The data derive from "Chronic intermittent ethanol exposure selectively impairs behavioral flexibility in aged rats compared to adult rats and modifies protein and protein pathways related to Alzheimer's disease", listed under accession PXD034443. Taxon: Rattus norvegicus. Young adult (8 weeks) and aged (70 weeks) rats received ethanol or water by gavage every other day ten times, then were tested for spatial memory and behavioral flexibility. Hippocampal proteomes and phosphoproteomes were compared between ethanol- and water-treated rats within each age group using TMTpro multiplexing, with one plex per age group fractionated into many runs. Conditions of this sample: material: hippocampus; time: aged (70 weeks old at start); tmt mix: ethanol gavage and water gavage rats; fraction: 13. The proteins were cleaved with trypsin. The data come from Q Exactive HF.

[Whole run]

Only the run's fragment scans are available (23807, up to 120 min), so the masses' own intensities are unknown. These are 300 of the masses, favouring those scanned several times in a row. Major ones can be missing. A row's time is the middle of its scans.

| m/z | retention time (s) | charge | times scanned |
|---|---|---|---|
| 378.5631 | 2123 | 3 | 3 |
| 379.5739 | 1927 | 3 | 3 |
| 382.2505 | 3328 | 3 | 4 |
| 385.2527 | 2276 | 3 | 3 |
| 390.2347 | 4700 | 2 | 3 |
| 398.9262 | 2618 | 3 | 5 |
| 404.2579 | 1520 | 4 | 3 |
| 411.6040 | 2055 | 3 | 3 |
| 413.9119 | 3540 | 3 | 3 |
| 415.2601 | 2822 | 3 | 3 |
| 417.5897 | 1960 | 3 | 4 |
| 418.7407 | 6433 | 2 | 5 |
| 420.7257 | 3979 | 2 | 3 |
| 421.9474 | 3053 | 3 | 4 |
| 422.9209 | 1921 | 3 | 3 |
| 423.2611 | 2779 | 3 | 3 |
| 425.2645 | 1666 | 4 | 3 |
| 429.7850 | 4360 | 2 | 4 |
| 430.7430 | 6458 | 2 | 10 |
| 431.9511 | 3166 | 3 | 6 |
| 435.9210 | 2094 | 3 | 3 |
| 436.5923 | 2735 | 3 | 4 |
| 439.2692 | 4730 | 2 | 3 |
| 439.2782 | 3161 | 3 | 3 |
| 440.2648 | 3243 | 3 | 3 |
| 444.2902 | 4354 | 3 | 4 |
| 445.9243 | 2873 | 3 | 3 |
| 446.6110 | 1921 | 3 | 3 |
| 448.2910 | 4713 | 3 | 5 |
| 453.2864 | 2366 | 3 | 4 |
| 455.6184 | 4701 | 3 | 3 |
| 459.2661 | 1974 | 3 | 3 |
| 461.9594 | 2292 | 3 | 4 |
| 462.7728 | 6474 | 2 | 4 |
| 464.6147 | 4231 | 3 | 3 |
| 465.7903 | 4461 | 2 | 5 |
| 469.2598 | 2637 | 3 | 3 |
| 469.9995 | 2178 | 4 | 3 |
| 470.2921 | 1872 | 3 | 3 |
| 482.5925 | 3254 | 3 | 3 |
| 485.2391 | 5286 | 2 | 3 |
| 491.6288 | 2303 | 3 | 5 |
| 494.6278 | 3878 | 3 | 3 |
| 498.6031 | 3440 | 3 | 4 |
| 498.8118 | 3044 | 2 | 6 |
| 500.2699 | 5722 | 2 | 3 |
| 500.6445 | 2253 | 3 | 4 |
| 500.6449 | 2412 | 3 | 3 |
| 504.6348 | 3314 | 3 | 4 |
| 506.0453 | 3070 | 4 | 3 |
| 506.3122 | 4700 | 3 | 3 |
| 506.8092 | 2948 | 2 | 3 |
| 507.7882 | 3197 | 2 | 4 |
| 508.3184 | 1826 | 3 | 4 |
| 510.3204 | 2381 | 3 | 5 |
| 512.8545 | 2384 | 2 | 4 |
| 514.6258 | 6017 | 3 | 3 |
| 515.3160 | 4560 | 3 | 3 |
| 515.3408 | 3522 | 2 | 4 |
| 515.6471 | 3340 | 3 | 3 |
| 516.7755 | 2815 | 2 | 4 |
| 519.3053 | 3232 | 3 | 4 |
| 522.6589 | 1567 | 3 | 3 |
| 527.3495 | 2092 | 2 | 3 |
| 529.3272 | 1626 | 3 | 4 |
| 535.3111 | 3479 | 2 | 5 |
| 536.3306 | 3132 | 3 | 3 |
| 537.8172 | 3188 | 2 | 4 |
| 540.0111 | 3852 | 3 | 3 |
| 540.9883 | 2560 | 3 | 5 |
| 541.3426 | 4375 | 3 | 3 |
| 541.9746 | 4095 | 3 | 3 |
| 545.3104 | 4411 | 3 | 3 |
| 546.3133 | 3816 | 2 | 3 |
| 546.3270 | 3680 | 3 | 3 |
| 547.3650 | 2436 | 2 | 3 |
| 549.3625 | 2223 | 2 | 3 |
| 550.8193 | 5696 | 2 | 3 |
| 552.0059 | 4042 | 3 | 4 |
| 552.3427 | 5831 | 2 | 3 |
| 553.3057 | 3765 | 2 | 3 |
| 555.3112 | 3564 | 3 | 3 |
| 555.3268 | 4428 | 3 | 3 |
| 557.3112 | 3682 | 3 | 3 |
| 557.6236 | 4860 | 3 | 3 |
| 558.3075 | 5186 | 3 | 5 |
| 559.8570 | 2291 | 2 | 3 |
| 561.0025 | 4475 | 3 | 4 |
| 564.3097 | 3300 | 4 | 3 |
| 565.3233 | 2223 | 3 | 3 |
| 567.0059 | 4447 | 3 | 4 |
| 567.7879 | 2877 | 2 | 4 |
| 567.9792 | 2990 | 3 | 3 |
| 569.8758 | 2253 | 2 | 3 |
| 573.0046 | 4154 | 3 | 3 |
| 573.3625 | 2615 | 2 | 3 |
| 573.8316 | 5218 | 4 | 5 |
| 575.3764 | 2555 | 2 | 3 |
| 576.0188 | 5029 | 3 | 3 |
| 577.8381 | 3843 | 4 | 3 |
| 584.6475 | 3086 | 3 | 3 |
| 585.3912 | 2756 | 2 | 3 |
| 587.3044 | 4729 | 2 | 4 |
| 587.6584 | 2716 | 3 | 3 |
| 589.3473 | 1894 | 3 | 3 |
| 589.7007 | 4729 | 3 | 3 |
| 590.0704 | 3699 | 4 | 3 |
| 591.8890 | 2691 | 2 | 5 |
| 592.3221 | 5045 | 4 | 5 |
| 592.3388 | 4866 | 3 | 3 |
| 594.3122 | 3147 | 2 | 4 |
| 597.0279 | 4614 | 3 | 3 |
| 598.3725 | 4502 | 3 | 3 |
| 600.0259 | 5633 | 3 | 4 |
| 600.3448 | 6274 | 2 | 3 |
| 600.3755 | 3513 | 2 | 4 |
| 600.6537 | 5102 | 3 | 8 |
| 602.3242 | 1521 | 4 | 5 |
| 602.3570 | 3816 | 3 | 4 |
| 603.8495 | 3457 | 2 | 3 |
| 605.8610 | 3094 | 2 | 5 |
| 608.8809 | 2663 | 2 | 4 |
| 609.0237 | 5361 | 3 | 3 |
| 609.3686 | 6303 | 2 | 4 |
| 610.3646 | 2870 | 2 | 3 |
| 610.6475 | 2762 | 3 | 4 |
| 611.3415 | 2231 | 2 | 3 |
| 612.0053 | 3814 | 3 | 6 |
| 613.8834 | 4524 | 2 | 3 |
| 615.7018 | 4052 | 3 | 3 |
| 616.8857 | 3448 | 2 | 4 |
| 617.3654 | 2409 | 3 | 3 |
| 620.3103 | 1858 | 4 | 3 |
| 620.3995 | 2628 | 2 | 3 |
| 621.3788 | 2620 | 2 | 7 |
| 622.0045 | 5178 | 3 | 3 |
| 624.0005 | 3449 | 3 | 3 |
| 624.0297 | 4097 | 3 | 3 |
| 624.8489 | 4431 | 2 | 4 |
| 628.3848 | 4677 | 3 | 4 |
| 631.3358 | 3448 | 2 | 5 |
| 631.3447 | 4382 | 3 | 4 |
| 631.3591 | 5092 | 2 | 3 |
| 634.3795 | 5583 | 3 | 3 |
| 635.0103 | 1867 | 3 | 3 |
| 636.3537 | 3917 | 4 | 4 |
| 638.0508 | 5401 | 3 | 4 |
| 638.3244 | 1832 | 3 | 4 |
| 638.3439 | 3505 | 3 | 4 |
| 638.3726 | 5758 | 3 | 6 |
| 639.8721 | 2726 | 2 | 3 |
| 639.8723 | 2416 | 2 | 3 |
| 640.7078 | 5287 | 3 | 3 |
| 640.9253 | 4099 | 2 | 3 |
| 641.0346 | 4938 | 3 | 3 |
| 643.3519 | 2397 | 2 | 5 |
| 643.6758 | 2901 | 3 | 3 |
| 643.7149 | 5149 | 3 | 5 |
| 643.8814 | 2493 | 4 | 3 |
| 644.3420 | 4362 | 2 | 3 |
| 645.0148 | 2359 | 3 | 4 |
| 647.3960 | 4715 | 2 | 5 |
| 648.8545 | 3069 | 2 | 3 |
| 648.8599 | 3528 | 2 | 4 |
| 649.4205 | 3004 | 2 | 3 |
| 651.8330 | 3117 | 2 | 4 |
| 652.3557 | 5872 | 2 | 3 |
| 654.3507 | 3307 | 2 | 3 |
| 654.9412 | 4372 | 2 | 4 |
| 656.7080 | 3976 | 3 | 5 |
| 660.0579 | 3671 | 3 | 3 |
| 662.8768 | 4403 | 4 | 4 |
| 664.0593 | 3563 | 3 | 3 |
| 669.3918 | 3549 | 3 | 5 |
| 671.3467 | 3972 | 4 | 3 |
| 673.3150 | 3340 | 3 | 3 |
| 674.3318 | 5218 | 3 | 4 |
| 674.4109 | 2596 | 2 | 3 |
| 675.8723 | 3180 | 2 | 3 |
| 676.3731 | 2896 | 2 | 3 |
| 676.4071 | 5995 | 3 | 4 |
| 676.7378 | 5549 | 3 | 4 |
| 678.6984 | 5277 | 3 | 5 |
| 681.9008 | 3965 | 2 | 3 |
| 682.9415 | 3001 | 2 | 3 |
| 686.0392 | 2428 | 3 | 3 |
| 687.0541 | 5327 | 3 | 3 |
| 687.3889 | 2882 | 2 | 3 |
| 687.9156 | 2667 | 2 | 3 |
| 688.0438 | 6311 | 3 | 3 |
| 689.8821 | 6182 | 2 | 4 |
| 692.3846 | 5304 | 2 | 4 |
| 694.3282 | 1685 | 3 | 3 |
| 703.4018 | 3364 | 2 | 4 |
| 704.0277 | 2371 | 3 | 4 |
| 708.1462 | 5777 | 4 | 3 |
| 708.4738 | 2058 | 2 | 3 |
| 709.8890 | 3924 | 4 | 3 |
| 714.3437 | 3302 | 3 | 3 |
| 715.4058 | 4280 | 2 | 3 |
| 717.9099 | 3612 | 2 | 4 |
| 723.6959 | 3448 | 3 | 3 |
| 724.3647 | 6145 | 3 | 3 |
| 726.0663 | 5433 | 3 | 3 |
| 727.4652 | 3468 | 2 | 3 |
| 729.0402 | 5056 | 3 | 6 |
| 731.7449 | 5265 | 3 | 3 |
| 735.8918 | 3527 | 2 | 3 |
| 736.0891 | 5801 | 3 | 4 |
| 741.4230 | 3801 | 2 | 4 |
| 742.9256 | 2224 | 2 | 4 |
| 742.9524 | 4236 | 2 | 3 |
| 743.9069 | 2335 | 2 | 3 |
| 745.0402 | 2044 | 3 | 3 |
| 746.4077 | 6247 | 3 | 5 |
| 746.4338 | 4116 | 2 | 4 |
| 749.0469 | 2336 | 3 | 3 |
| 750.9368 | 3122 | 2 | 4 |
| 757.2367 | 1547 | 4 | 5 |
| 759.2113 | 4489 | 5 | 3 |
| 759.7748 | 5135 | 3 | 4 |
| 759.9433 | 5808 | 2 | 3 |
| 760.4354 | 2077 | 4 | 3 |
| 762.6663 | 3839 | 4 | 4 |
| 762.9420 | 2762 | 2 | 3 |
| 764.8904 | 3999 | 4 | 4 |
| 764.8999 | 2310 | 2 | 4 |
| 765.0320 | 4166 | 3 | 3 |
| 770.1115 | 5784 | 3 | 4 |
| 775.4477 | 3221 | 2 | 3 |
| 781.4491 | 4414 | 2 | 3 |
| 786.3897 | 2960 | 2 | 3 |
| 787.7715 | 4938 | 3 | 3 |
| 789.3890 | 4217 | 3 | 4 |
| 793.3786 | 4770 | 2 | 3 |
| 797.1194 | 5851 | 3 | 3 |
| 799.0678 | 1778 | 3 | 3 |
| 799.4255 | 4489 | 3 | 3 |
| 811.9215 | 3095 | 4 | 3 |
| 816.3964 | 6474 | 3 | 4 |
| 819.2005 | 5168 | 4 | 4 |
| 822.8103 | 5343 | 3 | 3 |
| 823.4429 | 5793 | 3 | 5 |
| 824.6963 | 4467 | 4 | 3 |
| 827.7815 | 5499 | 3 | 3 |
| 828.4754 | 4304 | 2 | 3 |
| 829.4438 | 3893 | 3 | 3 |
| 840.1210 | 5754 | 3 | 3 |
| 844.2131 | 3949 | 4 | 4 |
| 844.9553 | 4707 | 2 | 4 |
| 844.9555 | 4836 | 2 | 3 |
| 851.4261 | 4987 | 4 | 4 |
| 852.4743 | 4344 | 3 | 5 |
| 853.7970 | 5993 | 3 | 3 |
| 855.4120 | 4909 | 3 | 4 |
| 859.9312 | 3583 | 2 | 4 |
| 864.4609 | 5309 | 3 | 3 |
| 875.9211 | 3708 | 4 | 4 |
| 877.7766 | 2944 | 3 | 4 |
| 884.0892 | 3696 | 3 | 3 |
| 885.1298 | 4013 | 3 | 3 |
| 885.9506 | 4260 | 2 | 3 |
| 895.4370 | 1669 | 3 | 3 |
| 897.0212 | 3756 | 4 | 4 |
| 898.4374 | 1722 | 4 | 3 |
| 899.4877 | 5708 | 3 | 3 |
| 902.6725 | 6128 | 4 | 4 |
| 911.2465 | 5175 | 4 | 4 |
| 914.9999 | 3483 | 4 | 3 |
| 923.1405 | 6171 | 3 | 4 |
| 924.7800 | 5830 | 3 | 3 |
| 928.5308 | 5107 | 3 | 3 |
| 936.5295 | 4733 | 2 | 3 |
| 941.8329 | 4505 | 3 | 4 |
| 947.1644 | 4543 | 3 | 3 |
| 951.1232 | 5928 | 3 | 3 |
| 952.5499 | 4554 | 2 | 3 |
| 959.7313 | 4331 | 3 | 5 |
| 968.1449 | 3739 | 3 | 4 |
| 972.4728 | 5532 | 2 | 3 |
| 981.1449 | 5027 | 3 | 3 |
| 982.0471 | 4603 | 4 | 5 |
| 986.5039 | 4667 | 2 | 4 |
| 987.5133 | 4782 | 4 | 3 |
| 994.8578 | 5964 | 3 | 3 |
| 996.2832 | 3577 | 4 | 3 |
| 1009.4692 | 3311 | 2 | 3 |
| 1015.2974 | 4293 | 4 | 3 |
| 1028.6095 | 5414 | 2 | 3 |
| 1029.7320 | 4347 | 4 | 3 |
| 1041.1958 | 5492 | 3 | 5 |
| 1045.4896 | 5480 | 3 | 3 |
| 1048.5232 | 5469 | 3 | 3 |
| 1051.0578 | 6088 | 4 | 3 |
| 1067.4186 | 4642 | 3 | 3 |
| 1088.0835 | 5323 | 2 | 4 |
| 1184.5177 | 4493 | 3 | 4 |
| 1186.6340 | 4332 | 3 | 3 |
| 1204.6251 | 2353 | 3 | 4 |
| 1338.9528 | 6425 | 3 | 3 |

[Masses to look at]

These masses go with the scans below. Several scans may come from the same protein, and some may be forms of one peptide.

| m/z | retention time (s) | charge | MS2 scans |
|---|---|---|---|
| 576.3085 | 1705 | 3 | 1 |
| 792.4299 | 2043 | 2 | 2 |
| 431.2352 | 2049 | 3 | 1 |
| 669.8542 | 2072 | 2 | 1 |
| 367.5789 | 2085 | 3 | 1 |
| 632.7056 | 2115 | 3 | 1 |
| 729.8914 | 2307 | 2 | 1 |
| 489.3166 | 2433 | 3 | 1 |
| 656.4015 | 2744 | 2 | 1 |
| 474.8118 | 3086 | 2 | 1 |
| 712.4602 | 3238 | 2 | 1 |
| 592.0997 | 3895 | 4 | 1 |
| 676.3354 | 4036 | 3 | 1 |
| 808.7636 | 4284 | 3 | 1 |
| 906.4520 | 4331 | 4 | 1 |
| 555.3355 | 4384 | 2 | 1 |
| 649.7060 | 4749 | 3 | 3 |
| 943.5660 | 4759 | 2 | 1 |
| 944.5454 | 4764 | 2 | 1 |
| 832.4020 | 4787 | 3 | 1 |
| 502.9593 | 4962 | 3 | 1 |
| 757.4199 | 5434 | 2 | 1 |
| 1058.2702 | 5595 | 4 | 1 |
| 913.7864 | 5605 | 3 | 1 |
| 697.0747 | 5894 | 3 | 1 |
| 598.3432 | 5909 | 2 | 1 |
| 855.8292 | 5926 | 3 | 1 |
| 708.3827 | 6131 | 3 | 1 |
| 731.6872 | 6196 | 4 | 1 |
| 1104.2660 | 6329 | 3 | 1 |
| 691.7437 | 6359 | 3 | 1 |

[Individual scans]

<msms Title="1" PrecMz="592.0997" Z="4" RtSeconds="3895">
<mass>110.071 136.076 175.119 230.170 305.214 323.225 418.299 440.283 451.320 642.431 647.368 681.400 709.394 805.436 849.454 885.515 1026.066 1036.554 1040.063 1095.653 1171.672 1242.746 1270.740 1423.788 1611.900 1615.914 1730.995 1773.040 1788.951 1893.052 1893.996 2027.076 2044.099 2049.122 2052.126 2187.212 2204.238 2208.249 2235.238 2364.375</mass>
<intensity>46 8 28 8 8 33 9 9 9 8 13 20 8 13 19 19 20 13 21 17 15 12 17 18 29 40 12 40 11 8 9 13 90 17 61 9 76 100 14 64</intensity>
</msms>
Plausible peptides: unassigned

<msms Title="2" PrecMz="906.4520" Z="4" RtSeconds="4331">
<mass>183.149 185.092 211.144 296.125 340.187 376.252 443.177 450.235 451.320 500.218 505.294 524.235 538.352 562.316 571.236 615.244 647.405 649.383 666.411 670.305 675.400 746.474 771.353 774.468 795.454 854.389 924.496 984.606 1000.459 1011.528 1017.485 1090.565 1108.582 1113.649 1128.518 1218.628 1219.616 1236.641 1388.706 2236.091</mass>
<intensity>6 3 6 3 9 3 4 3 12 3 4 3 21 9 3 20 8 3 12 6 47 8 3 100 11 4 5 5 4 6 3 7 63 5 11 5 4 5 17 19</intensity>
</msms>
Plausible peptides: no reliable match

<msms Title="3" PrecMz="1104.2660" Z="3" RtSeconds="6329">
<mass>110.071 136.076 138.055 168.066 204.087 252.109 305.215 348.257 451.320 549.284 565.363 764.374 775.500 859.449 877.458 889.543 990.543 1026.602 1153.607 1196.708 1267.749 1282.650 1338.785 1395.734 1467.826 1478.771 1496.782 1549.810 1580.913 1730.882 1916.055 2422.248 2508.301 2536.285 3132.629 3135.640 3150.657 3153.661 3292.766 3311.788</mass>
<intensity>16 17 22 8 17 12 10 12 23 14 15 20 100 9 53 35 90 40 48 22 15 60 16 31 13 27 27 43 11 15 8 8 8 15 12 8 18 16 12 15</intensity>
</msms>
Plausible peptides: {"[TMTpro]-EDNTLLYEITAYLEAAGIHNPLNK[TMTpro]": "99%"}
From: WASH complex subunit 5 (Washc5, A0A8I6AFP0)
What each peak is: 110.071 [imm H], 136.076 [imm Y], 252.109 [internal HN], 305.215 [whole tag], 451.320 [y1], 549.284 [b2], 565.363 [y2], 764.374 [b4], 775.500 [y4], 859.449 [b5-H2O], 877.458 [b5], 889.543 [y5], 990.543 [b6], 1026.602 [y6], 1153.607 [b7], 1196.708 [y8], 1267.749 [y9], 1282.650 [b8], 1338.785 [y10], 1395.734 [b9], 1467.826 [y11], 1478.771 [b10-H2O], 1496.782 [b10], 1549.810 [b11-H2O], 1580.913 [y12], 1730.882 [b12], 1916.055 [y15], 2422.248 [b19], 2508.301 [a20], 2536.285 [b20]

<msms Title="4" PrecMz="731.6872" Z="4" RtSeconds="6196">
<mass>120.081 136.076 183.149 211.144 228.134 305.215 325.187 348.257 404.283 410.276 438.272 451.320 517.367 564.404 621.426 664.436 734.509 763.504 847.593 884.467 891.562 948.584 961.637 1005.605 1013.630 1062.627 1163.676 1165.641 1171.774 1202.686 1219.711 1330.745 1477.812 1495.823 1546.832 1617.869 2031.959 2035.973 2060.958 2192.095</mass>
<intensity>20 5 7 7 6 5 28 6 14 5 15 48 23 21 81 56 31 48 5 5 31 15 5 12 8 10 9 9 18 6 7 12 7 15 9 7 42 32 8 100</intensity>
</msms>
Plausible peptides: {"[TMTpro]-VIFVQGGGTGQFSAVPLNLIGLK[TMTpro]": "99%"}
From: Phosphoserine aminotransferase (Psat1, A0A0G2KAC0)
What each peak is: 120.081 [imm F], 183.149 [internal PL-CO], 211.144 [internal PL], 228.134 [internal VQ], 305.215 [whole tag], 325.187 [internal PLN], 404.283 [b1], 438.272 [internal PLNL], 451.320 [y1], 517.367 [b2], 564.404 [y2], 621.426 [y3], 664.436 [b3], 734.509 [y4], 763.504 [b4], 847.593 [y5], 891.562 [b5], 948.584 [b6], 961.637 [y6], 1005.605 [b7], 1062.627 [b8], 1163.676 [b9], 1171.774 [y8], 1202.686 [b10-H2O], 1330.745 [b11-H2O], 1477.812 [b12-H2O], 1495.823 [b12]

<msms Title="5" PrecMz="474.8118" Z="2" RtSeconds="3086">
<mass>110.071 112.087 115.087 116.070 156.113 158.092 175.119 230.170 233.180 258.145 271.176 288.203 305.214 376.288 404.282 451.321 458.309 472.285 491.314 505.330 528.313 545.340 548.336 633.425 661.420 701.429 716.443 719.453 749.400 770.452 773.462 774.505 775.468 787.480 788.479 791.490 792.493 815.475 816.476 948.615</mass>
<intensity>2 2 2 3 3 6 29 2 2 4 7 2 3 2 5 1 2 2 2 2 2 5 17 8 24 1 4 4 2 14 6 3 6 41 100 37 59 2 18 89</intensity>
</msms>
Plausible peptides: unidentified

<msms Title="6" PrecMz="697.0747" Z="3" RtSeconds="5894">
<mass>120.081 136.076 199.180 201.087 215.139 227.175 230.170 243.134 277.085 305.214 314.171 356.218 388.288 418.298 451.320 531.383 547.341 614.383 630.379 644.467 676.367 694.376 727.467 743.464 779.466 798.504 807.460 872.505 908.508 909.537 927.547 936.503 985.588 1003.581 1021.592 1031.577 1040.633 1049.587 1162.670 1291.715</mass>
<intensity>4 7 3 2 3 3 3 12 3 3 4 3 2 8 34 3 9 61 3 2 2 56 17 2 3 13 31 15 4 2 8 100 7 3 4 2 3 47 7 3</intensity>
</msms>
Plausible peptides: {"[TMTpro]-LEM[Oxidation]LEIIEAIYK[TMTpro]": "99%"}
From: Hippocalcin-like protein 4 (Hpcal4, P35332)
What each peak is: 136.076 [imm Y], 199.180 [internal II-CO], 201.087 [internal EA], 215.139 [internal LE-CO], 227.175 [internal II], 243.134 [internal LE], 277.085 [internal EM[Oxidation]], 305.214 [whole tag], 314.171 [internal IEA], 356.218 [internal LEI], 418.298 [b1], 451.320 [y1], 547.341 [b2], 614.383 [y2], 630.379 [b3-CH4SO], 676.367 [b3-H2O], 694.376 [b3], 727.467 [y3], 743.464 [b4-CH4SO], 779.466 [a4], 798.504 [y4], 807.460 [b4], 872.505 [b5-CH4SO], 908.508 [a5], 909.537 [y5-H2O], 927.547 [y5], 936.503 [b5], 985.588 [b6-CH4SO], 1021.592 [a6], 1031.577 [b6-H2O], 1040.633 [y6], 1049.587 [b6], 1162.670 [b7], 1291.715 [b8]

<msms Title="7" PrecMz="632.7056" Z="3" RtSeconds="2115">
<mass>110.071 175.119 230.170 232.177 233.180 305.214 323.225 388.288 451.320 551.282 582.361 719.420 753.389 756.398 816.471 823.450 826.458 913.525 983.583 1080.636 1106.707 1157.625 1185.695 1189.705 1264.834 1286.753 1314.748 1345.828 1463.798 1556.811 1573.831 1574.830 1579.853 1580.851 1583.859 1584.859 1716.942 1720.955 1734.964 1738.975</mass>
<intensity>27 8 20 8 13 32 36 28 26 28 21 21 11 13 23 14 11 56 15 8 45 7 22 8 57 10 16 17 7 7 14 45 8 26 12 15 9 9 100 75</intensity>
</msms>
Plausible peptides: {"[TMTpro]-MDK[TMTpro]PPHMK[TMTpro]": "99%"}
From: Calcium dependent secretion activator 2 (Cadps2, A0A8I6GDI0)
What each peak is: 110.071 [imm H], 305.214 [whole tag], 451.320 [y1], 551.282 [b2], 582.361 [y2], 719.420 [y3], 816.471 [y4], 913.525 [y5], 983.583 [b3], 1080.636 [b4], 1286.753 [a6], 1314.748 [b6], 1345.828 [y6]

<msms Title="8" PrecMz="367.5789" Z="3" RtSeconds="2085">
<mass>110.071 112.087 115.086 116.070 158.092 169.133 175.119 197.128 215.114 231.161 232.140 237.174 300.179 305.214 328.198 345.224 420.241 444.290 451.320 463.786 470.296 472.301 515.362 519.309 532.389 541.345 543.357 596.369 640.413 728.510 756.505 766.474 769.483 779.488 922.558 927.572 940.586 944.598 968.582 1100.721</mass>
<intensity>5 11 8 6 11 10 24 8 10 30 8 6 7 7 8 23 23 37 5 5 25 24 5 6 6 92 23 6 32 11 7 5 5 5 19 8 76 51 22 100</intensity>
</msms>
Plausible peptides: {"[TMTpro]-RVPVLGR": "99%"}
From: Leucine--tRNA ligase, cytoplasmic (Lars1, Q5PPJ6)
What each peak is: 112.087 [imm R-NH3], 158.092 [y1-NH3], 175.119 [y1], 215.114 [y2-NH3], 231.161 [b1^2+], 232.140 [y2], 305.214 [whole tag], 328.198 [y3-NH3], 345.224 [y3], 444.290 [y4], 532.389 [a2], 541.345 [y5], 543.357 [b2-NH3], 640.413 [y6], 728.510 [a4], 756.505 [b4], 1100.721 [parent]

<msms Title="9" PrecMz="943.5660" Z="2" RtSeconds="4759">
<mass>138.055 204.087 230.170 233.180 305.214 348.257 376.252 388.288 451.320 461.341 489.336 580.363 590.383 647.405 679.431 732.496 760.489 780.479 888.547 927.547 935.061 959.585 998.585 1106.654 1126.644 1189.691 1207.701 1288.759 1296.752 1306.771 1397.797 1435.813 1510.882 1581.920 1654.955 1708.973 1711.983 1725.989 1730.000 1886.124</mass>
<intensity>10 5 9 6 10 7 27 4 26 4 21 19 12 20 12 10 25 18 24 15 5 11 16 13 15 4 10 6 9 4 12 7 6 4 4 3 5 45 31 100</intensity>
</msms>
Plausible peptides: {"[TMTpro]-AITGIQAFTVEK[TMTpro]": "99%"}
From: Glutaryl-CoA dehydrogenase, mitochondrial (Gcdh, A6IY64)
What each peak is: 305.214 [whole tag], 348.257 [a1], 376.252 [b1], 451.320 [y1], 461.341 [a2], 489.336 [b2], 580.363 [y2], 590.383 [b3], 647.405 [b4], 679.431 [y3], 732.496 [a5], 760.489 [b5], 780.479 [y4], 888.547 [b6], 927.547 [y5], 935.061 [parent-NH3^2+], 959.585 [b7], 998.585 [y6], 1106.654 [b8], 1126.644 [y7], 1189.691 [b9-H2O], 1207.701 [b9], 1288.759 [b10-H2O], 1296.752 [y9], 1306.771 [b10], 1397.797 [y10], 1435.813 [b11], 1510.882 [y11], 1886.124 [parent]

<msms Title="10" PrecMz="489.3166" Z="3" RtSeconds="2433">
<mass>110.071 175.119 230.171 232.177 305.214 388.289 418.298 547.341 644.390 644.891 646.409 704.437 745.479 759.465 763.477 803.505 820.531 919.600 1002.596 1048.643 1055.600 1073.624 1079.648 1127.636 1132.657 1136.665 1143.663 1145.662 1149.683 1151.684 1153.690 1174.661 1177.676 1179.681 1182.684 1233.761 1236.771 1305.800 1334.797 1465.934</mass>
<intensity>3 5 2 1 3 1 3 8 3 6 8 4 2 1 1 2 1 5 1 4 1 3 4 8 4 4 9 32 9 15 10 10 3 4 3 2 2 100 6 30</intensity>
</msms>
Plausible peptides: {"[TMTpro]-LEVVNK[TMTpro]R": "90%"}
From: AFG3 like matrix AAA peptidase subunit 2 (Afg3l2, F1LN92)
What each peak is: 175.119 [y1], 305.214 [whole tag], 418.298 [b1], 547.341 [b2], 646.409 [b3], 704.437 [y3-NH3], 745.479 [b4], 803.505 [y4-NH3], 820.531 [y4], 919.600 [y5], 1048.643 [y6], 1465.934 [parent]

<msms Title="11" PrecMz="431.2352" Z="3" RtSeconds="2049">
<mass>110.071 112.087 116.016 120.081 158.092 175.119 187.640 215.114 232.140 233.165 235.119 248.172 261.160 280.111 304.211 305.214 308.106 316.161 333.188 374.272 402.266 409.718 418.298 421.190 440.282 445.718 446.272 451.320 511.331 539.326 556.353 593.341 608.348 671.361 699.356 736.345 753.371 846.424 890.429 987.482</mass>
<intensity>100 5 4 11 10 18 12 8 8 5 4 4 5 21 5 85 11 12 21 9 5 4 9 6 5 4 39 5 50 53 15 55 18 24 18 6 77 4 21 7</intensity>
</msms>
Plausible peptides: {"[TMTpro]-PHC[Carbamidomethyl]FLTGR": "99%"}
From: Isoaspartyl peptidase/L-asparaginase (Asrgl1, Q8VI04)
What each peak is: 110.071 [imm H], 112.087 [imm R-NH3], 120.081 [imm F], 158.092 [y1-NH3], 175.119 [y1], 215.114 [y2-NH3], 232.140 [y2], 261.160 [b2-H2O^2+], 280.111 [internal C[Carbamidomethyl]F-CO], 305.214 [whole tag], 308.106 [internal C[Carbamidomethyl]F], 316.161 [y3-NH3], 333.188 [y3], 374.272 [a1], 402.266 [b1], 421.190 [internal C[Carbamidomethyl]FL], 445.718 [y7^2+], 446.272 [y4], 511.331 [a2], 539.326 [b2], 593.341 [y5], 671.361 [a3], 699.356 [b3], 736.345 [y6-NH3], 753.371 [y6], 846.424 [b4], 890.429 [y7]

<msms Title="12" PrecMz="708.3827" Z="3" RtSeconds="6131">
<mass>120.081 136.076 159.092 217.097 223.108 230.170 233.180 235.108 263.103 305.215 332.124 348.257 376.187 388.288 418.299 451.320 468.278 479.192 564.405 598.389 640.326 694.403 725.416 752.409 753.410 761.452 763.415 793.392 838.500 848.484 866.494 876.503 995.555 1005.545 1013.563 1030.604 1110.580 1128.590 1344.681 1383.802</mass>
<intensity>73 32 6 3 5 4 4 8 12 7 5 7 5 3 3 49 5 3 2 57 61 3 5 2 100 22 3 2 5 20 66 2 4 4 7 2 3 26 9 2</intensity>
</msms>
Plausible peptides: {"[TMTpro]-YGDIIFDFSYFK[TMTpro]": "99%"}
From: WASH complex subunit 5 (Washc5, A0A8I6AFP0)
What each peak is: 120.081 [imm F], 136.076 [imm Y], 217.097 [internal FS-H2O], 235.108 [internal FS], 263.103 [internal FD], 305.215 [whole tag], 376.187 [internal IFD], 451.320 [y1], 468.278 [b1], 598.389 [y2], 640.326 [b3], 725.416 [a4], 753.410 [b4], 761.452 [y3], 838.500 [a5], 848.484 [y4], 866.494 [b5], 995.555 [y5], 1013.563 [b6], 1110.580 [y6], 1128.590 [b7], 1344.681 [b9-H2O]

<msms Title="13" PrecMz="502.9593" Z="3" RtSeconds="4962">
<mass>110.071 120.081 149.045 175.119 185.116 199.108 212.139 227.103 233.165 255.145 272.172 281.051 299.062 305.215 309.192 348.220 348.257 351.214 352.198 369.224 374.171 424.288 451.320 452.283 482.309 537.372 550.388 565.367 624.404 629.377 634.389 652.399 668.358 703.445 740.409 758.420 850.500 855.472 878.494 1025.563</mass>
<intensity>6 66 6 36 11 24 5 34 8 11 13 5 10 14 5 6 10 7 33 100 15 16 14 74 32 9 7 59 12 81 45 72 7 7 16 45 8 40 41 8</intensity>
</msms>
Plausible peptides: {"[TMTpro]-FLSPEFIPPR": "99%"}
From: Large ribosomal subunit protein bL19m (Mrpl19, A6IAH2)
What each peak is: 120.081 [imm F], 175.119 [y1], 185.116 [y3^2+], 199.108 [internal PE-CO], 227.103 [internal PE], 255.145 [y2-NH3], 272.172 [y2], 305.215 [whole tag], 351.214 [y3-H2O], 352.198 [y3-NH3], 369.224 [y3], 374.171 [internal PEF], 424.288 [a1], 452.283 [b1], 482.309 [y4], 537.372 [a2], 565.367 [b2], 624.404 [a3], 629.377 [y5], 634.389 [b3-H2O], 652.399 [b3], 740.409 [y6-H2O], 758.420 [y6], 850.500 [a5], 855.472 [y7], 878.494 [b5], 1025.563 [b6]

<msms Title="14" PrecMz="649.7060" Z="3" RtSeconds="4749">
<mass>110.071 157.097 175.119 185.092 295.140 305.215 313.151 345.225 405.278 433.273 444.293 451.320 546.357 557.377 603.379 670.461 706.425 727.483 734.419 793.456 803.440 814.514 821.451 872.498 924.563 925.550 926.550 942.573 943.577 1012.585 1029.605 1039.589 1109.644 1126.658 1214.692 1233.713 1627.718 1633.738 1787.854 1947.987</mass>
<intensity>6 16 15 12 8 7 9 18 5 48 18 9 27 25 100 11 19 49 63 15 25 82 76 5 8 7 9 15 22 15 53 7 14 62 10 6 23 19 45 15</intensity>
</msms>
Plausible peptides: {"[TMTpro]-QLGMSPSQSGLLVGIR": "99%"}
From: Major facilitator superfamily domain-containing protein 6 (Mfsd6, A6INV8)
What each peak is: 157.097 [internal VG], 175.119 [y1], 185.092 [internal SP], 295.140 [internal PSQ-H2O], 305.215 [whole tag], 313.151 [internal PSQ], 345.225 [y3], 405.278 [a1], 433.273 [b1], 444.293 [y4], 546.357 [b2], 557.377 [y5], 603.379 [b3], 670.461 [y6], 706.425 [a4], 727.483 [y7], 734.419 [b4], 793.456 [a5], 803.440 [b5-H2O], 814.514 [y8], 821.451 [b5], 924.563 [y9-H2O], 925.550 [y9-NH3], 942.573 [y9], 1012.585 [y10-NH3], 1029.605 [y10], 1126.658 [y11]

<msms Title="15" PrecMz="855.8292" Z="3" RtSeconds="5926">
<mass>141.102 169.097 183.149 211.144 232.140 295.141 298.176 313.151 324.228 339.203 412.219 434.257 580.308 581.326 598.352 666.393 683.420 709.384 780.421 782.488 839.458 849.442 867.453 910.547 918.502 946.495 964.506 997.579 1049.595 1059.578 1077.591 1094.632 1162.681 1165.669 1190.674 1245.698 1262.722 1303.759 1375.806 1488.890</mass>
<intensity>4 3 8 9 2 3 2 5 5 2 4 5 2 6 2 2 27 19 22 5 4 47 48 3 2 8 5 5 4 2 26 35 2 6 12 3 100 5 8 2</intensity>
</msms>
Plausible peptides: {"[TMTpro]-EFQASPLLLPAPSQVPQLLGR": "99%"}
From: Coiled-coil domain-containing protein 22 (Ccdc22, P86182)
What each peak is: 141.102 [internal PA-CO], 169.097 [internal PA], 183.149 [internal PL-CO], 211.144 [internal PL], 232.140 [y2], 295.141 [internal PSQ-H2O], 298.176 [internal SPL], 313.151 [internal PSQ], 324.228 [internal PLL], 339.203 [internal PQL], 412.219 [internal PSQV], 434.257 [b1], 580.308 [internal PAPSQV], 581.326 [b2], 666.393 [y6-NH3], 683.420 [y6], 709.384 [b3], 780.421 [b4], 782.488 [y7], 839.458 [a5], 849.442 [b5-H2O], 867.453 [b5], 910.547 [y8], 946.495 [b6-H2O], 964.506 [b6], 997.579 [y9], 1049.595 [a7], 1059.578 [b7-H2O], 1077.591 [b7], 1094.632 [y10], 1162.681 [a8], 1165.669 [y11], 1190.674 [b8], 1245.698 [y12-NH3], 1262.722 [y12], 1303.759 [b9], 1375.806 [y13], 1488.890 [y14]

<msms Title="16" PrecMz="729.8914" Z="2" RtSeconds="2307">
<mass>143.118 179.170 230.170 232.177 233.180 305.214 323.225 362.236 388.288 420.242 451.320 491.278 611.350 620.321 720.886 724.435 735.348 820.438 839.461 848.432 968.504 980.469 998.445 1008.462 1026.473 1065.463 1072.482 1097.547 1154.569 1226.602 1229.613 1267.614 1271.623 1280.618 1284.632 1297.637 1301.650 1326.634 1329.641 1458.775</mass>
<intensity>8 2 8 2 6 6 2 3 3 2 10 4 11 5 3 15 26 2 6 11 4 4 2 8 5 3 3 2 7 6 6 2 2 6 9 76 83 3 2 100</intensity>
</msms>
Plausible peptides: {"[TMTpro]-GEEDLC[Carbamidomethyl]K[TMTpro]": "99%"}
From: Calcium dependent secretion activator 2 (Cadps2, A0A8I6GDI0)
What each peak is: 305.214 [whole tag], 362.236 [b1], 451.320 [y1], 491.278 [b2], 611.350 [y2], 620.321 [b3], 720.886 [parent-H2O^2+], 724.435 [y3], 735.348 [b4], 820.438 [a5], 839.461 [y4], 848.432 [b5], 968.504 [y5], 980.469 [a6], 1008.462 [b6], 1097.547 [y6], 1458.775 [parent]

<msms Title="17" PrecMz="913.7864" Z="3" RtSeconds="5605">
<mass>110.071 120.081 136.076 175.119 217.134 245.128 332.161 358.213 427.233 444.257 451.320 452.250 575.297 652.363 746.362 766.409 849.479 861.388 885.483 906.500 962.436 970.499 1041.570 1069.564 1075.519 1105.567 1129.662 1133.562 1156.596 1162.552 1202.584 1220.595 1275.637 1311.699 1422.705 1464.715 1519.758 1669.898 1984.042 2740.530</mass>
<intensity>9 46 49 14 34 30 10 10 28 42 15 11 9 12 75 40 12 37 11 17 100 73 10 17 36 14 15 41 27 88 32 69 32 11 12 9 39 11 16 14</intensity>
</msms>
Plausible peptides: {"[TMTpro]-M[Oxidation]LSGGFGYSPFLSITDGNMPATR": "99%"}
From: Myeloid leukemia factor 2 (Mlf2, A0ABK0LWT5)
What each peak is: 120.081 [imm F], 136.076 [imm Y], 175.119 [y1], 217.134 [internal PF-CO], 245.128 [internal PF], 332.161 [internal SPF], 358.213 [internal PFL], 427.233 [y4-NH3], 444.257 [y4], 452.250 [b1], 575.297 [y5], 652.363 [b3], 746.362 [y7], 766.409 [b5], 849.479 [b6-CH4SO], 861.388 [y8], 906.500 [b7-CH4SO], 962.436 [y9], 970.499 [b7], 1069.564 [b8-CH4SO], 1075.519 [y10], 1105.567 [a8], 1133.562 [b8], 1156.596 [b9-CH4SO], 1162.552 [y11], 1202.584 [b9-H2O], 1220.595 [b9], 1275.637 [y12], 1422.705 [y13], 1464.715 [b11], 1519.758 [y14]

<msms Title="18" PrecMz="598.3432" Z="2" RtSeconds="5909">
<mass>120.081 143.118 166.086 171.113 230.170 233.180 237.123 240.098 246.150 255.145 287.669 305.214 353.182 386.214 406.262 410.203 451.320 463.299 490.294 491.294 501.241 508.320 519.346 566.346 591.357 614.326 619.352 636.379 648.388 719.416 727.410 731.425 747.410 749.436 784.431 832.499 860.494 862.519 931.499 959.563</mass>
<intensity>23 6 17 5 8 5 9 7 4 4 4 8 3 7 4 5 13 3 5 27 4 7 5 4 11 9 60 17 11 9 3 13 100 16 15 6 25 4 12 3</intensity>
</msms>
Plausible peptides: {"[TMTpro]-WQQIVAF": "98%"}
From: Discs large MAGUK scaffold protein 1 (Dlg1, A0A8I6GMS2)
What each peak is: 120.081 [imm F], 143.118 [internal VA-CO], 166.086 [y1], 171.113 [internal VA], 237.123 [y2], 305.214 [whole tag], 463.299 [a1], 491.294 [b1], 591.357 [a2], 619.352 [b2], 719.416 [a3], 747.410 [b3], 832.499 [a4], 860.494 [b4], 959.563 [b5]

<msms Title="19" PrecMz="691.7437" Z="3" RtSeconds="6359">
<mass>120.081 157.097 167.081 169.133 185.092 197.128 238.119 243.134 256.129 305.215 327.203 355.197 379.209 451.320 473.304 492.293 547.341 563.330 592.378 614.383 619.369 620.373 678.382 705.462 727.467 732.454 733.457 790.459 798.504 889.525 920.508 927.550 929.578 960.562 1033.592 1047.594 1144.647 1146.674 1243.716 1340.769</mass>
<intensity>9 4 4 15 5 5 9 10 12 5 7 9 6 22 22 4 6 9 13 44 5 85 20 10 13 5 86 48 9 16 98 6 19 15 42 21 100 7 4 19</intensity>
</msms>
Relative to scan 6, the neutral mass is about 15.99 Da lighter. Shared peaks include that scan's b2, y1, y2, y3, y4 and y5. Shifted by that mass: that scan's b3 to 678.382, b5 to 920.508, b6 to 1033.592, b7 to 1146.674.
Plausible peptides: {"[TMTpro]-LEMLEIIEAIYK[TMTpro]": "99%"}
From: Hippocalcin-like protein 4 (Hpcal4, P35332)
What each peak is: 305.215 [whole tag], 451.320 [y1], 547.341 [b2], 614.383 [y2], 678.382 [b3], 727.467 [y3], 798.504 [y4], 920.508 [b5], 927.550 [y5], 1033.592 [b6], 1146.674 [b7]
Looks chimeric with: [TMTpro]-PAFIPVPSAVVQAIFGR, 3+, precursor 691.74. Ions: 379.209 [y3], 473.304 [b2], 492.293 [y4], 563.330 [y5], 620.373 [b3], 733.457 [b4], 790.459 [y7], 889.525 [y8], 929.578 [b6], 960.562 [y9], 1047.594 [y10], 1144.647 [y11], 1243.716 [y12], 1340.769 [y13]

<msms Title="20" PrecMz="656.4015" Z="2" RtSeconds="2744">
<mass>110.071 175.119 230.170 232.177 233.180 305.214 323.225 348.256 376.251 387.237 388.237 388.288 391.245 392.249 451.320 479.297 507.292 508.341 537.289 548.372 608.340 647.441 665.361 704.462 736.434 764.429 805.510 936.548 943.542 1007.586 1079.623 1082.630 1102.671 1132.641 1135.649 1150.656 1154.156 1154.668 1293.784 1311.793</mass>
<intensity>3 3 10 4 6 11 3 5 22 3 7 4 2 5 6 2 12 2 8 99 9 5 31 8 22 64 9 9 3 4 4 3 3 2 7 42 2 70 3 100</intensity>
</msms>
Plausible peptides: {"[TMTpro]-AMTGVPK[TMTpro]": "99%"}
From: Coiled-coil domain-containing protein 22 (Ccdc22, P86182)
What each peak is: 305.214 [whole tag], 348.256 [a1], 376.251 [b1], 451.320 [y1], 479.297 [a2], 507.292 [b2], 548.372 [y2], 608.340 [b3], 647.441 [y3], 665.361 [b4], 704.462 [y4], 736.434 [a5], 764.429 [b5], 805.510 [y5], 936.548 [y6], 1311.793 [parent]

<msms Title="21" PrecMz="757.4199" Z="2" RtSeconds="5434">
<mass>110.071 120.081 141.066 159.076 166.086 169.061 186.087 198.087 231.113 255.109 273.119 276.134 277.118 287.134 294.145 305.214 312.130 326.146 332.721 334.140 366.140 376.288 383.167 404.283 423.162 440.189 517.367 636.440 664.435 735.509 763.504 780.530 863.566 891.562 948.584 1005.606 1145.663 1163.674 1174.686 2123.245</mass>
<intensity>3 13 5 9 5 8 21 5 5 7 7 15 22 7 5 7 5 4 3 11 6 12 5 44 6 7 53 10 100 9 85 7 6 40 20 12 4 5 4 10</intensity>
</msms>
Compared with scan 4, this peptide measures about 1409.89 Da lighter. The peaks in common include scan 4's b1, b2, b3, b4, b5, b6, b7 and b9.
Plausible peptides: {"[TMTpro]-VIFVQGGGTGQF": "99%"}
From: Phosphoserine aminotransferase (Psat1, A0A0G2KAC0)
What each peak is: 120.081 [imm F], 141.066 [internal GT-H2O], 159.076 [internal GT], 166.086 [y1], 186.087 [internal QG], 273.119 [internal GGGT], 276.134 [y2-H2O], 277.118 [y2-NH3], 287.134 [internal TGQ], 294.145 [y2], 305.214 [whole tag], 334.140 [y3-NH3], 376.288 [a1], 404.283 [b1], 517.367 [b2], 636.440 [a3], 664.435 [b3], 735.509 [a4], 763.504 [b4], 863.566 [a5], 891.562 [b5], 948.584 [b6], 1005.606 [b7], 1145.663 [b9-H2O], 1163.674 [b9]

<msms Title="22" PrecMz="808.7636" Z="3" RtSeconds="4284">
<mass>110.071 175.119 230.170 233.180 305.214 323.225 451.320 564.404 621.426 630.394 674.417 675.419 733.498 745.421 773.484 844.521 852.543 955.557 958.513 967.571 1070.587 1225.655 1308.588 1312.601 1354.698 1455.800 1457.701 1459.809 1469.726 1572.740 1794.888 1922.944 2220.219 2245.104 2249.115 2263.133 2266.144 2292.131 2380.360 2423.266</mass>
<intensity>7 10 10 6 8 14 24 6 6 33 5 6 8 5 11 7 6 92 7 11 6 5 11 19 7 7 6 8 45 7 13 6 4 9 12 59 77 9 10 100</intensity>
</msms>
Plausible peptides: {"[TMTpro]-K[TMTpro]DDEEEDPLDQLITR": "99%"}
From: Chchd8 protein (Coa4, A0A8I6GLA4)
What each peak is: 175.119 [y1], 305.214 [whole tag], 630.394 [y5], 745.421 [y6], 852.543 [b2], 955.557 [y8], 967.571 [b3], 1070.587 [y9], 1225.655 [b5], 1354.698 [b6], 1457.701 [y12], 1469.726 [b7], 1572.740 [y13], 1794.888 [b10], 1922.944 [b11]

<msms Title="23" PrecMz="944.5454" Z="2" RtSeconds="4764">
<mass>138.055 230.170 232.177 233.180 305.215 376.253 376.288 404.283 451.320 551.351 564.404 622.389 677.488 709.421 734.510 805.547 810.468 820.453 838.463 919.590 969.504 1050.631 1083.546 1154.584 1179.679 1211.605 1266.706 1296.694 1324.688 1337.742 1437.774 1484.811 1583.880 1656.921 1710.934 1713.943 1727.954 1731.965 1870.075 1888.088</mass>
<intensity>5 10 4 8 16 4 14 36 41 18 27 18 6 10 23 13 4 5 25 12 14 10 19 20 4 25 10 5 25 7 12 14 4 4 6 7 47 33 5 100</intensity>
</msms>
Plausible peptides: {"[TMTpro]-VFASEMNAGIIK[TMTpro]": "99%"}
From: Leucine--tRNA ligase, cytoplasmic (Lars1, Q5PPJ6)
What each peak is: 305.215 [whole tag], 376.288 [a1], 404.283 [b1], 451.320 [y1], 551.351 [b2], 564.404 [y2], 622.389 [b3], 677.488 [y3], 709.421 [b4], 734.510 [y4], 805.547 [y5], 810.468 [a5], 820.453 [b5-H2O], 838.463 [b5], 919.590 [y6], 969.504 [b6], 1050.631 [y7], 1083.546 [b7], 1154.584 [b8], 1179.679 [y8], 1211.605 [b9], 1266.706 [y9], 1296.694 [a10], 1324.688 [b10], 1337.742 [y10], 1437.774 [b11], 1484.811 [y11], 1888.088 [parent]

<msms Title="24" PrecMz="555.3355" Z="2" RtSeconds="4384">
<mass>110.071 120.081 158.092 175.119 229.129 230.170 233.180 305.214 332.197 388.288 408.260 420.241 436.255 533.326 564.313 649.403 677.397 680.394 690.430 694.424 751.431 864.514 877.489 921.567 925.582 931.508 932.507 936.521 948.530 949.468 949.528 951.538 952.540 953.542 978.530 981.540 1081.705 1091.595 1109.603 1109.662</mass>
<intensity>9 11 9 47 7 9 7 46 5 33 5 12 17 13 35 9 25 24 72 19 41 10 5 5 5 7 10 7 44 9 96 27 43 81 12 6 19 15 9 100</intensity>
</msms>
Plausible peptides: {"[TMTpro]-DLFALAR": "99%"}
From: AFG3 like matrix AAA peptidase subunit 2 (Afg3l2, F1LN92)
What each peak is: 120.081 [imm F], 158.092 [y1-NH3], 175.119 [y1], 229.129 [y2-NH3], 305.214 [whole tag], 332.197 [internal LFA], 420.241 [b1], 533.326 [b2], 680.394 [b3], 690.430 [y6], 751.431 [b4], 864.514 [b5], 1109.662 [parent]

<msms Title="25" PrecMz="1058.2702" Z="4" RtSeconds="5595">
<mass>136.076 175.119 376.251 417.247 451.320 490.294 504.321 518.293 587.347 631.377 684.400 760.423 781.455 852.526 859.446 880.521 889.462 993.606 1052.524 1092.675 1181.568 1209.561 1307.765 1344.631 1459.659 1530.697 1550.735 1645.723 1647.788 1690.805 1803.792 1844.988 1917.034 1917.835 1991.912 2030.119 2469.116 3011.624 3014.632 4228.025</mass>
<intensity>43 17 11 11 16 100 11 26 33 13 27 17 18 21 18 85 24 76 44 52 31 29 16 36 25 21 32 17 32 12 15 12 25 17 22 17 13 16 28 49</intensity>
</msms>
Plausible peptides: {"[TMTpro]-ANPPPVLVNTDSLETPTYVNGTDADYEYEEITLER": "99%"}
From: Discs large MAGUK scaffold protein 1 (Dlg1, A0A8I6GMS2)
What each peak is: 136.076 [imm Y], 175.119 [y1], 376.251 [b1], 417.247 [y3], 490.294 [b2], 504.321 [internal PPPVL], 518.293 [y4], 587.347 [b3], 631.377 [y5], 684.400 [b4], 760.423 [y6], 781.455 [b5], 852.526 [a6], 880.521 [b6], 889.462 [y7], 993.606 [b7], 1052.524 [y8], 1092.675 [b8], 1181.568 [y9], 1307.765 [b10], 1344.631 [y10], 1459.659 [y11], 1530.697 [y12], 1645.723 [y13], 1803.792 [y15], 1917.835 [y16]

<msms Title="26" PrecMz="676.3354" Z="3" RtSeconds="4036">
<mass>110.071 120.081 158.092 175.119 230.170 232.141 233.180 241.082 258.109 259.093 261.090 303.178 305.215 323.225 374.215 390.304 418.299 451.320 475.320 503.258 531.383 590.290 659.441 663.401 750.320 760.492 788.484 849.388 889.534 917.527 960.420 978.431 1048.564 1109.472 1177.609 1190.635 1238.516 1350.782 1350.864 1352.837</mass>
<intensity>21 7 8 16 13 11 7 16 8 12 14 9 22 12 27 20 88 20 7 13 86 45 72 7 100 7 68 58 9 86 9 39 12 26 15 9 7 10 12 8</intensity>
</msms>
Plausible peptides: {"[TMTpro]-IIQEEMEVC[Carbamidomethyl]SEAAGR as its M+1 isotope": "99%"}
From: Protein prenyltransferase alpha subunit repeat containing 1 (Ptar1, D3ZWG9)
What each peak is: 158.092 [y1-NH3], 175.119 [y1], 232.141 [y2], 241.082 [internal EE-H2O], 258.109 [internal QE], 259.093 [internal EE], 261.090 [internal EM], 303.178 [y3], 305.215 [whole tag], 374.215 [y4], 390.304 [a1], 418.299 [b1], 503.258 [y5], 531.383 [b2], 590.290 [y6], 659.441 [b3], 750.320 [y7], 760.492 [a4], 788.484 [b4], 849.388 [y8], 889.534 [a5], 917.527 [b5], 960.420 [y9-H2O], 978.431 [y9], 1048.564 [b6], 1109.472 [y10], 1177.609 [b7], 1238.516 [y11]

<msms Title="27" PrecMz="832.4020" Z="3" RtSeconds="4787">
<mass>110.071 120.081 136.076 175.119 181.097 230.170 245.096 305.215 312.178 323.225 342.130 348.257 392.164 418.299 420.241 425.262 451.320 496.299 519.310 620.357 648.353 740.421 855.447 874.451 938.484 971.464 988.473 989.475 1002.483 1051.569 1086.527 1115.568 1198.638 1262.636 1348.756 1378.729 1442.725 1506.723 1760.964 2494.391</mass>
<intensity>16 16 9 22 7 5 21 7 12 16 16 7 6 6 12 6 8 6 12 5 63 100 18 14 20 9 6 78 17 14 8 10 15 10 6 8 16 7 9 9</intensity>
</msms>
Plausible peptides: {"[TMTpro]-DVEPEDPM[Oxidation]FLM[Oxidation]DPFAIHR": "99%"}
From: Myeloid leukemia factor 2 (Mlf2, A0ABK0LWT5)
What each peak is: 110.071 [imm H], 120.081 [imm F], 175.119 [y1], 245.096 [internal PM[Oxidation]], 305.215 [whole tag], 312.178 [y2], 342.130 [internal PED], 392.164 [internal PM[Oxidation]F], 420.241 [b1], 425.262 [y3], 496.299 [y4], 519.310 [b2], 620.357 [a3], 648.353 [b3], 740.421 [y6], 855.447 [y7], 874.451 [b5], 938.484 [y8-CH4SO], 971.464 [b6-H2O], 989.475 [b6], 1002.483 [y8], 1051.569 [y9-CH4SO], 1086.527 [b7], 1115.568 [y9], 1198.638 [y10-CH4SO], 1262.636 [y10], 1442.725 [y12-CH4SO], 1506.723 [y12]

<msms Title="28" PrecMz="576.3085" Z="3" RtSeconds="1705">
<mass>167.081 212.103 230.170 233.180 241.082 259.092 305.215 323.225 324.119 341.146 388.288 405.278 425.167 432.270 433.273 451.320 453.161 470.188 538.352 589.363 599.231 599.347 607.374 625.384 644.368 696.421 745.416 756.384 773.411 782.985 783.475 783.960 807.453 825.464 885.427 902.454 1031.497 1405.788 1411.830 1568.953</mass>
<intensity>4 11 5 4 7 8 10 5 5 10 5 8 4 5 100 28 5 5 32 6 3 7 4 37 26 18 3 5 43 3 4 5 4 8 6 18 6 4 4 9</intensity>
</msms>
Plausible peptides: {"[TMTpro]-QPNEEEASSK[TMTpro]": "99%"}
From: Splicing factor 3A subunit 1 (Sf3a1, D3ZQM0)
What each peak is: 212.103 [internal PN], 241.082 [internal EE-H2O], 259.092 [internal EE], 305.215 [whole tag], 341.146 [internal PNE], 405.278 [a1], 433.273 [b1], 451.320 [y1], 470.188 [internal PNEE], 538.352 [y2], 599.231 [internal PNEEE], 607.374 [y3-H2O], 625.384 [y3], 644.368 [b3], 696.421 [y4], 745.416 [a4], 756.384 [b4-NH3], 773.411 [b4], 807.453 [y5-H2O], 825.464 [y5], 885.427 [b5-NH3], 902.454 [b5], 1031.497 [b6]

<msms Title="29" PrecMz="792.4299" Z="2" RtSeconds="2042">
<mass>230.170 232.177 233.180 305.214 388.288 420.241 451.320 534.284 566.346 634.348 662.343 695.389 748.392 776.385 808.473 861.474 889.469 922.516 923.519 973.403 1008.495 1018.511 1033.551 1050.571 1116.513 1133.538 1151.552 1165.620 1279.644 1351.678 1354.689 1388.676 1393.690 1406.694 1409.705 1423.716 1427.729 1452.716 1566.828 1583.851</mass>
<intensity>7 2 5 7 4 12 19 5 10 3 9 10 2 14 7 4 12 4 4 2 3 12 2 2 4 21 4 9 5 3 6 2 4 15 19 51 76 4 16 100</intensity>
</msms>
Plausible peptides: {"[TMTpro]-DNQNLEDK[TMTpro]": "99%"}
From: Homer protein homolog 2 (Homer2, O88801)
What each peak is: 305.214 [whole tag], 420.241 [b1], 451.320 [y1], 534.284 [b2], 566.346 [y2], 634.348 [a3], 662.343 [b3], 695.389 [y3], 748.392 [a4], 776.385 [b4], 808.473 [y4], 861.474 [a5], 889.469 [b5], 922.516 [y5], 923.519 [y5 iso1], 1018.511 [b6], 1033.551 [y6-NH3], 1050.571 [y6], 1116.513 [b7-NH3], 1133.538 [b7], 1583.851 [parent]

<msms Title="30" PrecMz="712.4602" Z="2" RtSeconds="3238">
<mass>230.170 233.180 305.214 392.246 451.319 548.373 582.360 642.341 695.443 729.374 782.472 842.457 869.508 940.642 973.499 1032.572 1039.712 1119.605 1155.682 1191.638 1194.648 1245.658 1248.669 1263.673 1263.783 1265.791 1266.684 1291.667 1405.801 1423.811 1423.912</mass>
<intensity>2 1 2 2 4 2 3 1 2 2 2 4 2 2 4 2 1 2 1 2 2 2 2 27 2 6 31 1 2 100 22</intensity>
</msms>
Plausible peptides: {"[Acetyl]-AASLVGK[TMTpro]K[TMTpro]": "90%"}
From: Inosine triphosphate pyrophosphatase (Itpa, D3ZW55)
What each peak is: 305.214 [whole tag], 451.319 [y1], 940.642 [y3], 1039.712 [y4], 1423.912 [parent]

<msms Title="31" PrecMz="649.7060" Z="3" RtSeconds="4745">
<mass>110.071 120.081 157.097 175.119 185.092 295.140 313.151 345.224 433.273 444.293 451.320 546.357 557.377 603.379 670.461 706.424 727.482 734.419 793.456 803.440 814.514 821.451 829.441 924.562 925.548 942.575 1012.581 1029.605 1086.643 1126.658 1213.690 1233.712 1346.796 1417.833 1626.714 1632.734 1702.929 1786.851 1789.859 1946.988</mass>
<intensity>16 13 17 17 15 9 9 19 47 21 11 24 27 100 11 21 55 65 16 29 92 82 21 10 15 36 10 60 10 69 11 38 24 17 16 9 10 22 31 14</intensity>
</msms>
Same precursor as scan 14 and at about the same time. The peaks in common include that scan's y4, y5, y6, y7, y8, y9, y10 and y11.
Plausible peptides: {"[TMTpro]-QLGMSPSQSGLLVGIR": "99%"}
From: Major facilitator superfamily domain-containing protein 6 (Mfsd6, A6INV8)
What each peak is: 157.097 [internal VG], 175.119 [y1], 185.092 [internal SP], 295.140 [internal PSQ-H2O], 313.151 [internal PSQ], 345.224 [y3], 433.273 [b1], 444.293 [y4], 546.357 [b2], 557.377 [y5], 603.379 [b3], 670.461 [y6], 706.424 [a4], 727.482 [y7], 734.419 [b4], 793.456 [a5], 803.440 [b5-H2O], 814.514 [y8], 821.451 [b5], 924.562 [y9-H2O], 925.548 [y9-NH3], 942.575 [y9], 1012.581 [y10-NH3], 1029.605 [y10], 1126.658 [y11], 1213.690 [y12]

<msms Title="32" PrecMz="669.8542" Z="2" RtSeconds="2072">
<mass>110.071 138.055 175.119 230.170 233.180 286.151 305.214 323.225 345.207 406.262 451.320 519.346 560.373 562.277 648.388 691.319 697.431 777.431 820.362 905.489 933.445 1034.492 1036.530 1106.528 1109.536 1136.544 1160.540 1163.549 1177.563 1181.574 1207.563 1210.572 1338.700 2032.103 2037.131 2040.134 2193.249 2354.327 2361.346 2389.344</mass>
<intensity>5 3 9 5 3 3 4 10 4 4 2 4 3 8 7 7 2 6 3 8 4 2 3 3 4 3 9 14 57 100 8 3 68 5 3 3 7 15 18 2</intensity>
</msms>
Plausible peptides: {"[TMTpro]-TIEEQMQR": "99%"}
From: Receptor-type tyrosine-protein phosphatase-like N (Ptprn, Q63259)
What each peak is: 175.119 [y1], 286.151 [y2-NH3], 305.214 [whole tag], 406.262 [b1], 519.346 [b2], 562.277 [y4], 648.388 [b3], 691.319 [y5], 777.431 [b4], 820.362 [y6], 905.489 [b5], 933.445 [y7], 1036.530 [b6], 1338.700 [parent]

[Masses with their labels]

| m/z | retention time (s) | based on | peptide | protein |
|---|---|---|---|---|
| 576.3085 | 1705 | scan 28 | [TMTpro]-QPNEEEASSK[TMTpro] | Sf3a1 |
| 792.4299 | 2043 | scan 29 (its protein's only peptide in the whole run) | [TMTpro]-DNQNLEDK[TMTpro] | Homer2 (rests on one peptide) |
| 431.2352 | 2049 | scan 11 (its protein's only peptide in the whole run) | [TMTpro]-PHC[Carbamidomethyl]FLTGR | Asrgl1 (rests on one peptide) |
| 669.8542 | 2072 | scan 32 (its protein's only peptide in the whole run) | [TMTpro]-TIEEQMQR | Ptprn (rests on one peptide) |
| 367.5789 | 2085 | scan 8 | [TMTpro]-RVPVLGR | Lars1 |
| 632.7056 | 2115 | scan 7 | [TMTpro]-MDK[TMTpro]PPHMK[TMTpro] | Cadps2 |
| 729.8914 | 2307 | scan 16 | [TMTpro]-GEEDLC[Carbamidomethyl]K[TMTpro] | Cadps2 |
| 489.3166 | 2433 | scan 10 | [TMTpro]-LEVVNK[TMTpro]R | Afg3l2 |
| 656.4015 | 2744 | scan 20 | [TMTpro]-AMTGVPK[TMTpro] | Ccdc22 |
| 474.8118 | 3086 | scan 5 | not assigned | - |
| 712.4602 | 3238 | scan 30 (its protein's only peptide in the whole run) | [Acetyl]-AASLVGK[TMTpro]K[TMTpro] | Itpa (rests on one peptide) |
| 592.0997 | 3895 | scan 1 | not assigned | - |
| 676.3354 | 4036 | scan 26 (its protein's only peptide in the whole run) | [TMTpro]-IIQEEMEVC[Carbamidomethyl]SEAAGR as its M+1 isotope | Ptar1 (rests on one peptide) |
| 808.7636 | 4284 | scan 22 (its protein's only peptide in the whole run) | [TMTpro]-K[TMTpro]DDEEEDPLDQLITR | Coa4 (rests on one peptide) |
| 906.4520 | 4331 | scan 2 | not assigned | - |
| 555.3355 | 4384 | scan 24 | [TMTpro]-DLFALAR | Afg3l2 |
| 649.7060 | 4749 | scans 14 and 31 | [TMTpro]-QLGMSPSQSGLLVGIR | Mfsd6 |
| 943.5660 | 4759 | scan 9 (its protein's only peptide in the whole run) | [TMTpro]-AITGIQAFTVEK[TMTpro] | Gcdh (rests on one peptide) |
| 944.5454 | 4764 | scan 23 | [TMTpro]-VFASEMNAGIIK[TMTpro] | Lars1 |
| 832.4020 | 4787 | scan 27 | [TMTpro]-DVEPEDPM[Oxidation]FLM[Oxidation]DPFAIHR | Mlf2 |
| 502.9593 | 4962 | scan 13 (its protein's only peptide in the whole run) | [TMTpro]-FLSPEFIPPR | Mrpl19 (rests on one peptide) |
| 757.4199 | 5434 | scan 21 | [TMTpro]-VIFVQGGGTGQF | Psat1 |
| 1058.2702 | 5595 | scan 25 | [TMTpro]-ANPPPVLVNTDSLETPTYVNGTDADYEYEEITLER | Dlg1 |
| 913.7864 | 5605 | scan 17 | [TMTpro]-M[Oxidation]LSGGFGYSPFLSITDGNMPATR | Mlf2 |
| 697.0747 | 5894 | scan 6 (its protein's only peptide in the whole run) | [TMTpro]-LEM[Oxidation]LEIIEAIYK[TMTpro] | Hpcal4 (rests on one peptide) |
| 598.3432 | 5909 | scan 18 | [TMTpro]-WQQIVAF | Dlg1 |
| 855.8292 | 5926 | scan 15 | [TMTpro]-EFQASPLLLPAPSQVPQLLGR | Ccdc22 |
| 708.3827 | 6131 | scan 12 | [TMTpro]-YGDIIFDFSYFK[TMTpro] | Washc5 |
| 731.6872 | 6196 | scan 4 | [TMTpro]-VIFVQGGGTGQFSAVPLNLIGLK[TMTpro] | Psat1 |
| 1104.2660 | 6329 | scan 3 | [TMTpro]-EDNTLLYEITAYLEAAGIHNPLNK[TMTpro] | Washc5 |
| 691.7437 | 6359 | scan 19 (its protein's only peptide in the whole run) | [TMTpro]-LEMLEIIEAIYK[TMTpro] | Hpcal4 (rests on one peptide) |

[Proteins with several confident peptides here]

- Scans 3 and 12: 2 peptides of WASH complex subunit 5 (Washc5, A0A8I6AFP0). These scans cover residues 51-62 and 1005-1028 of its 1161 residues.
- Scans 4 and 21: 2 peptides of Phosphoserine aminotransferase (Psat1, A0A0G2KAC0). These scans cover residues 72-94 of its 370 residues.
- Scans 7 and 16: 2 peptides of Calcium dependent secretion activator 2 (Cadps2, A0A8I6GDI0). These scans cover residues 216-222 and 486-493 of its 1307 residues.
- Scans 8 and 23: 2 peptides of Leucine--tRNA ligase, cytoplasmic (Lars1, Q5PPJ6). These scans cover residues 798-809 and 1129-1135 of its 1178 residues.
- Scans 10 and 24: 2 peptides of AFG3 like matrix AAA peptidase subunit 2 (Afg3l2, F1LN92). These scans cover residues 187-193 and 390-396 of its 802 residues.
- Scans 15 and 20: 2 peptides of Coiled-coil domain-containing protein 22 (Ccdc22, P86182). These scans cover residues 182-202 and 283-289 of its 627 residues.
- Scans 17 and 27: 2 peptides of Myeloid leukemia factor 2 (Mlf2, A0ABK0LWT5). These scans cover residues 72-89 and 95-117 of its 312 residues.
- Scans 18 and 25: 2 peptides of Discs large MAGUK scaffold protein 1 (Dlg1, A0A8I6GMS2). These scans cover residues 53-59 and 112-146 of its 834 residues.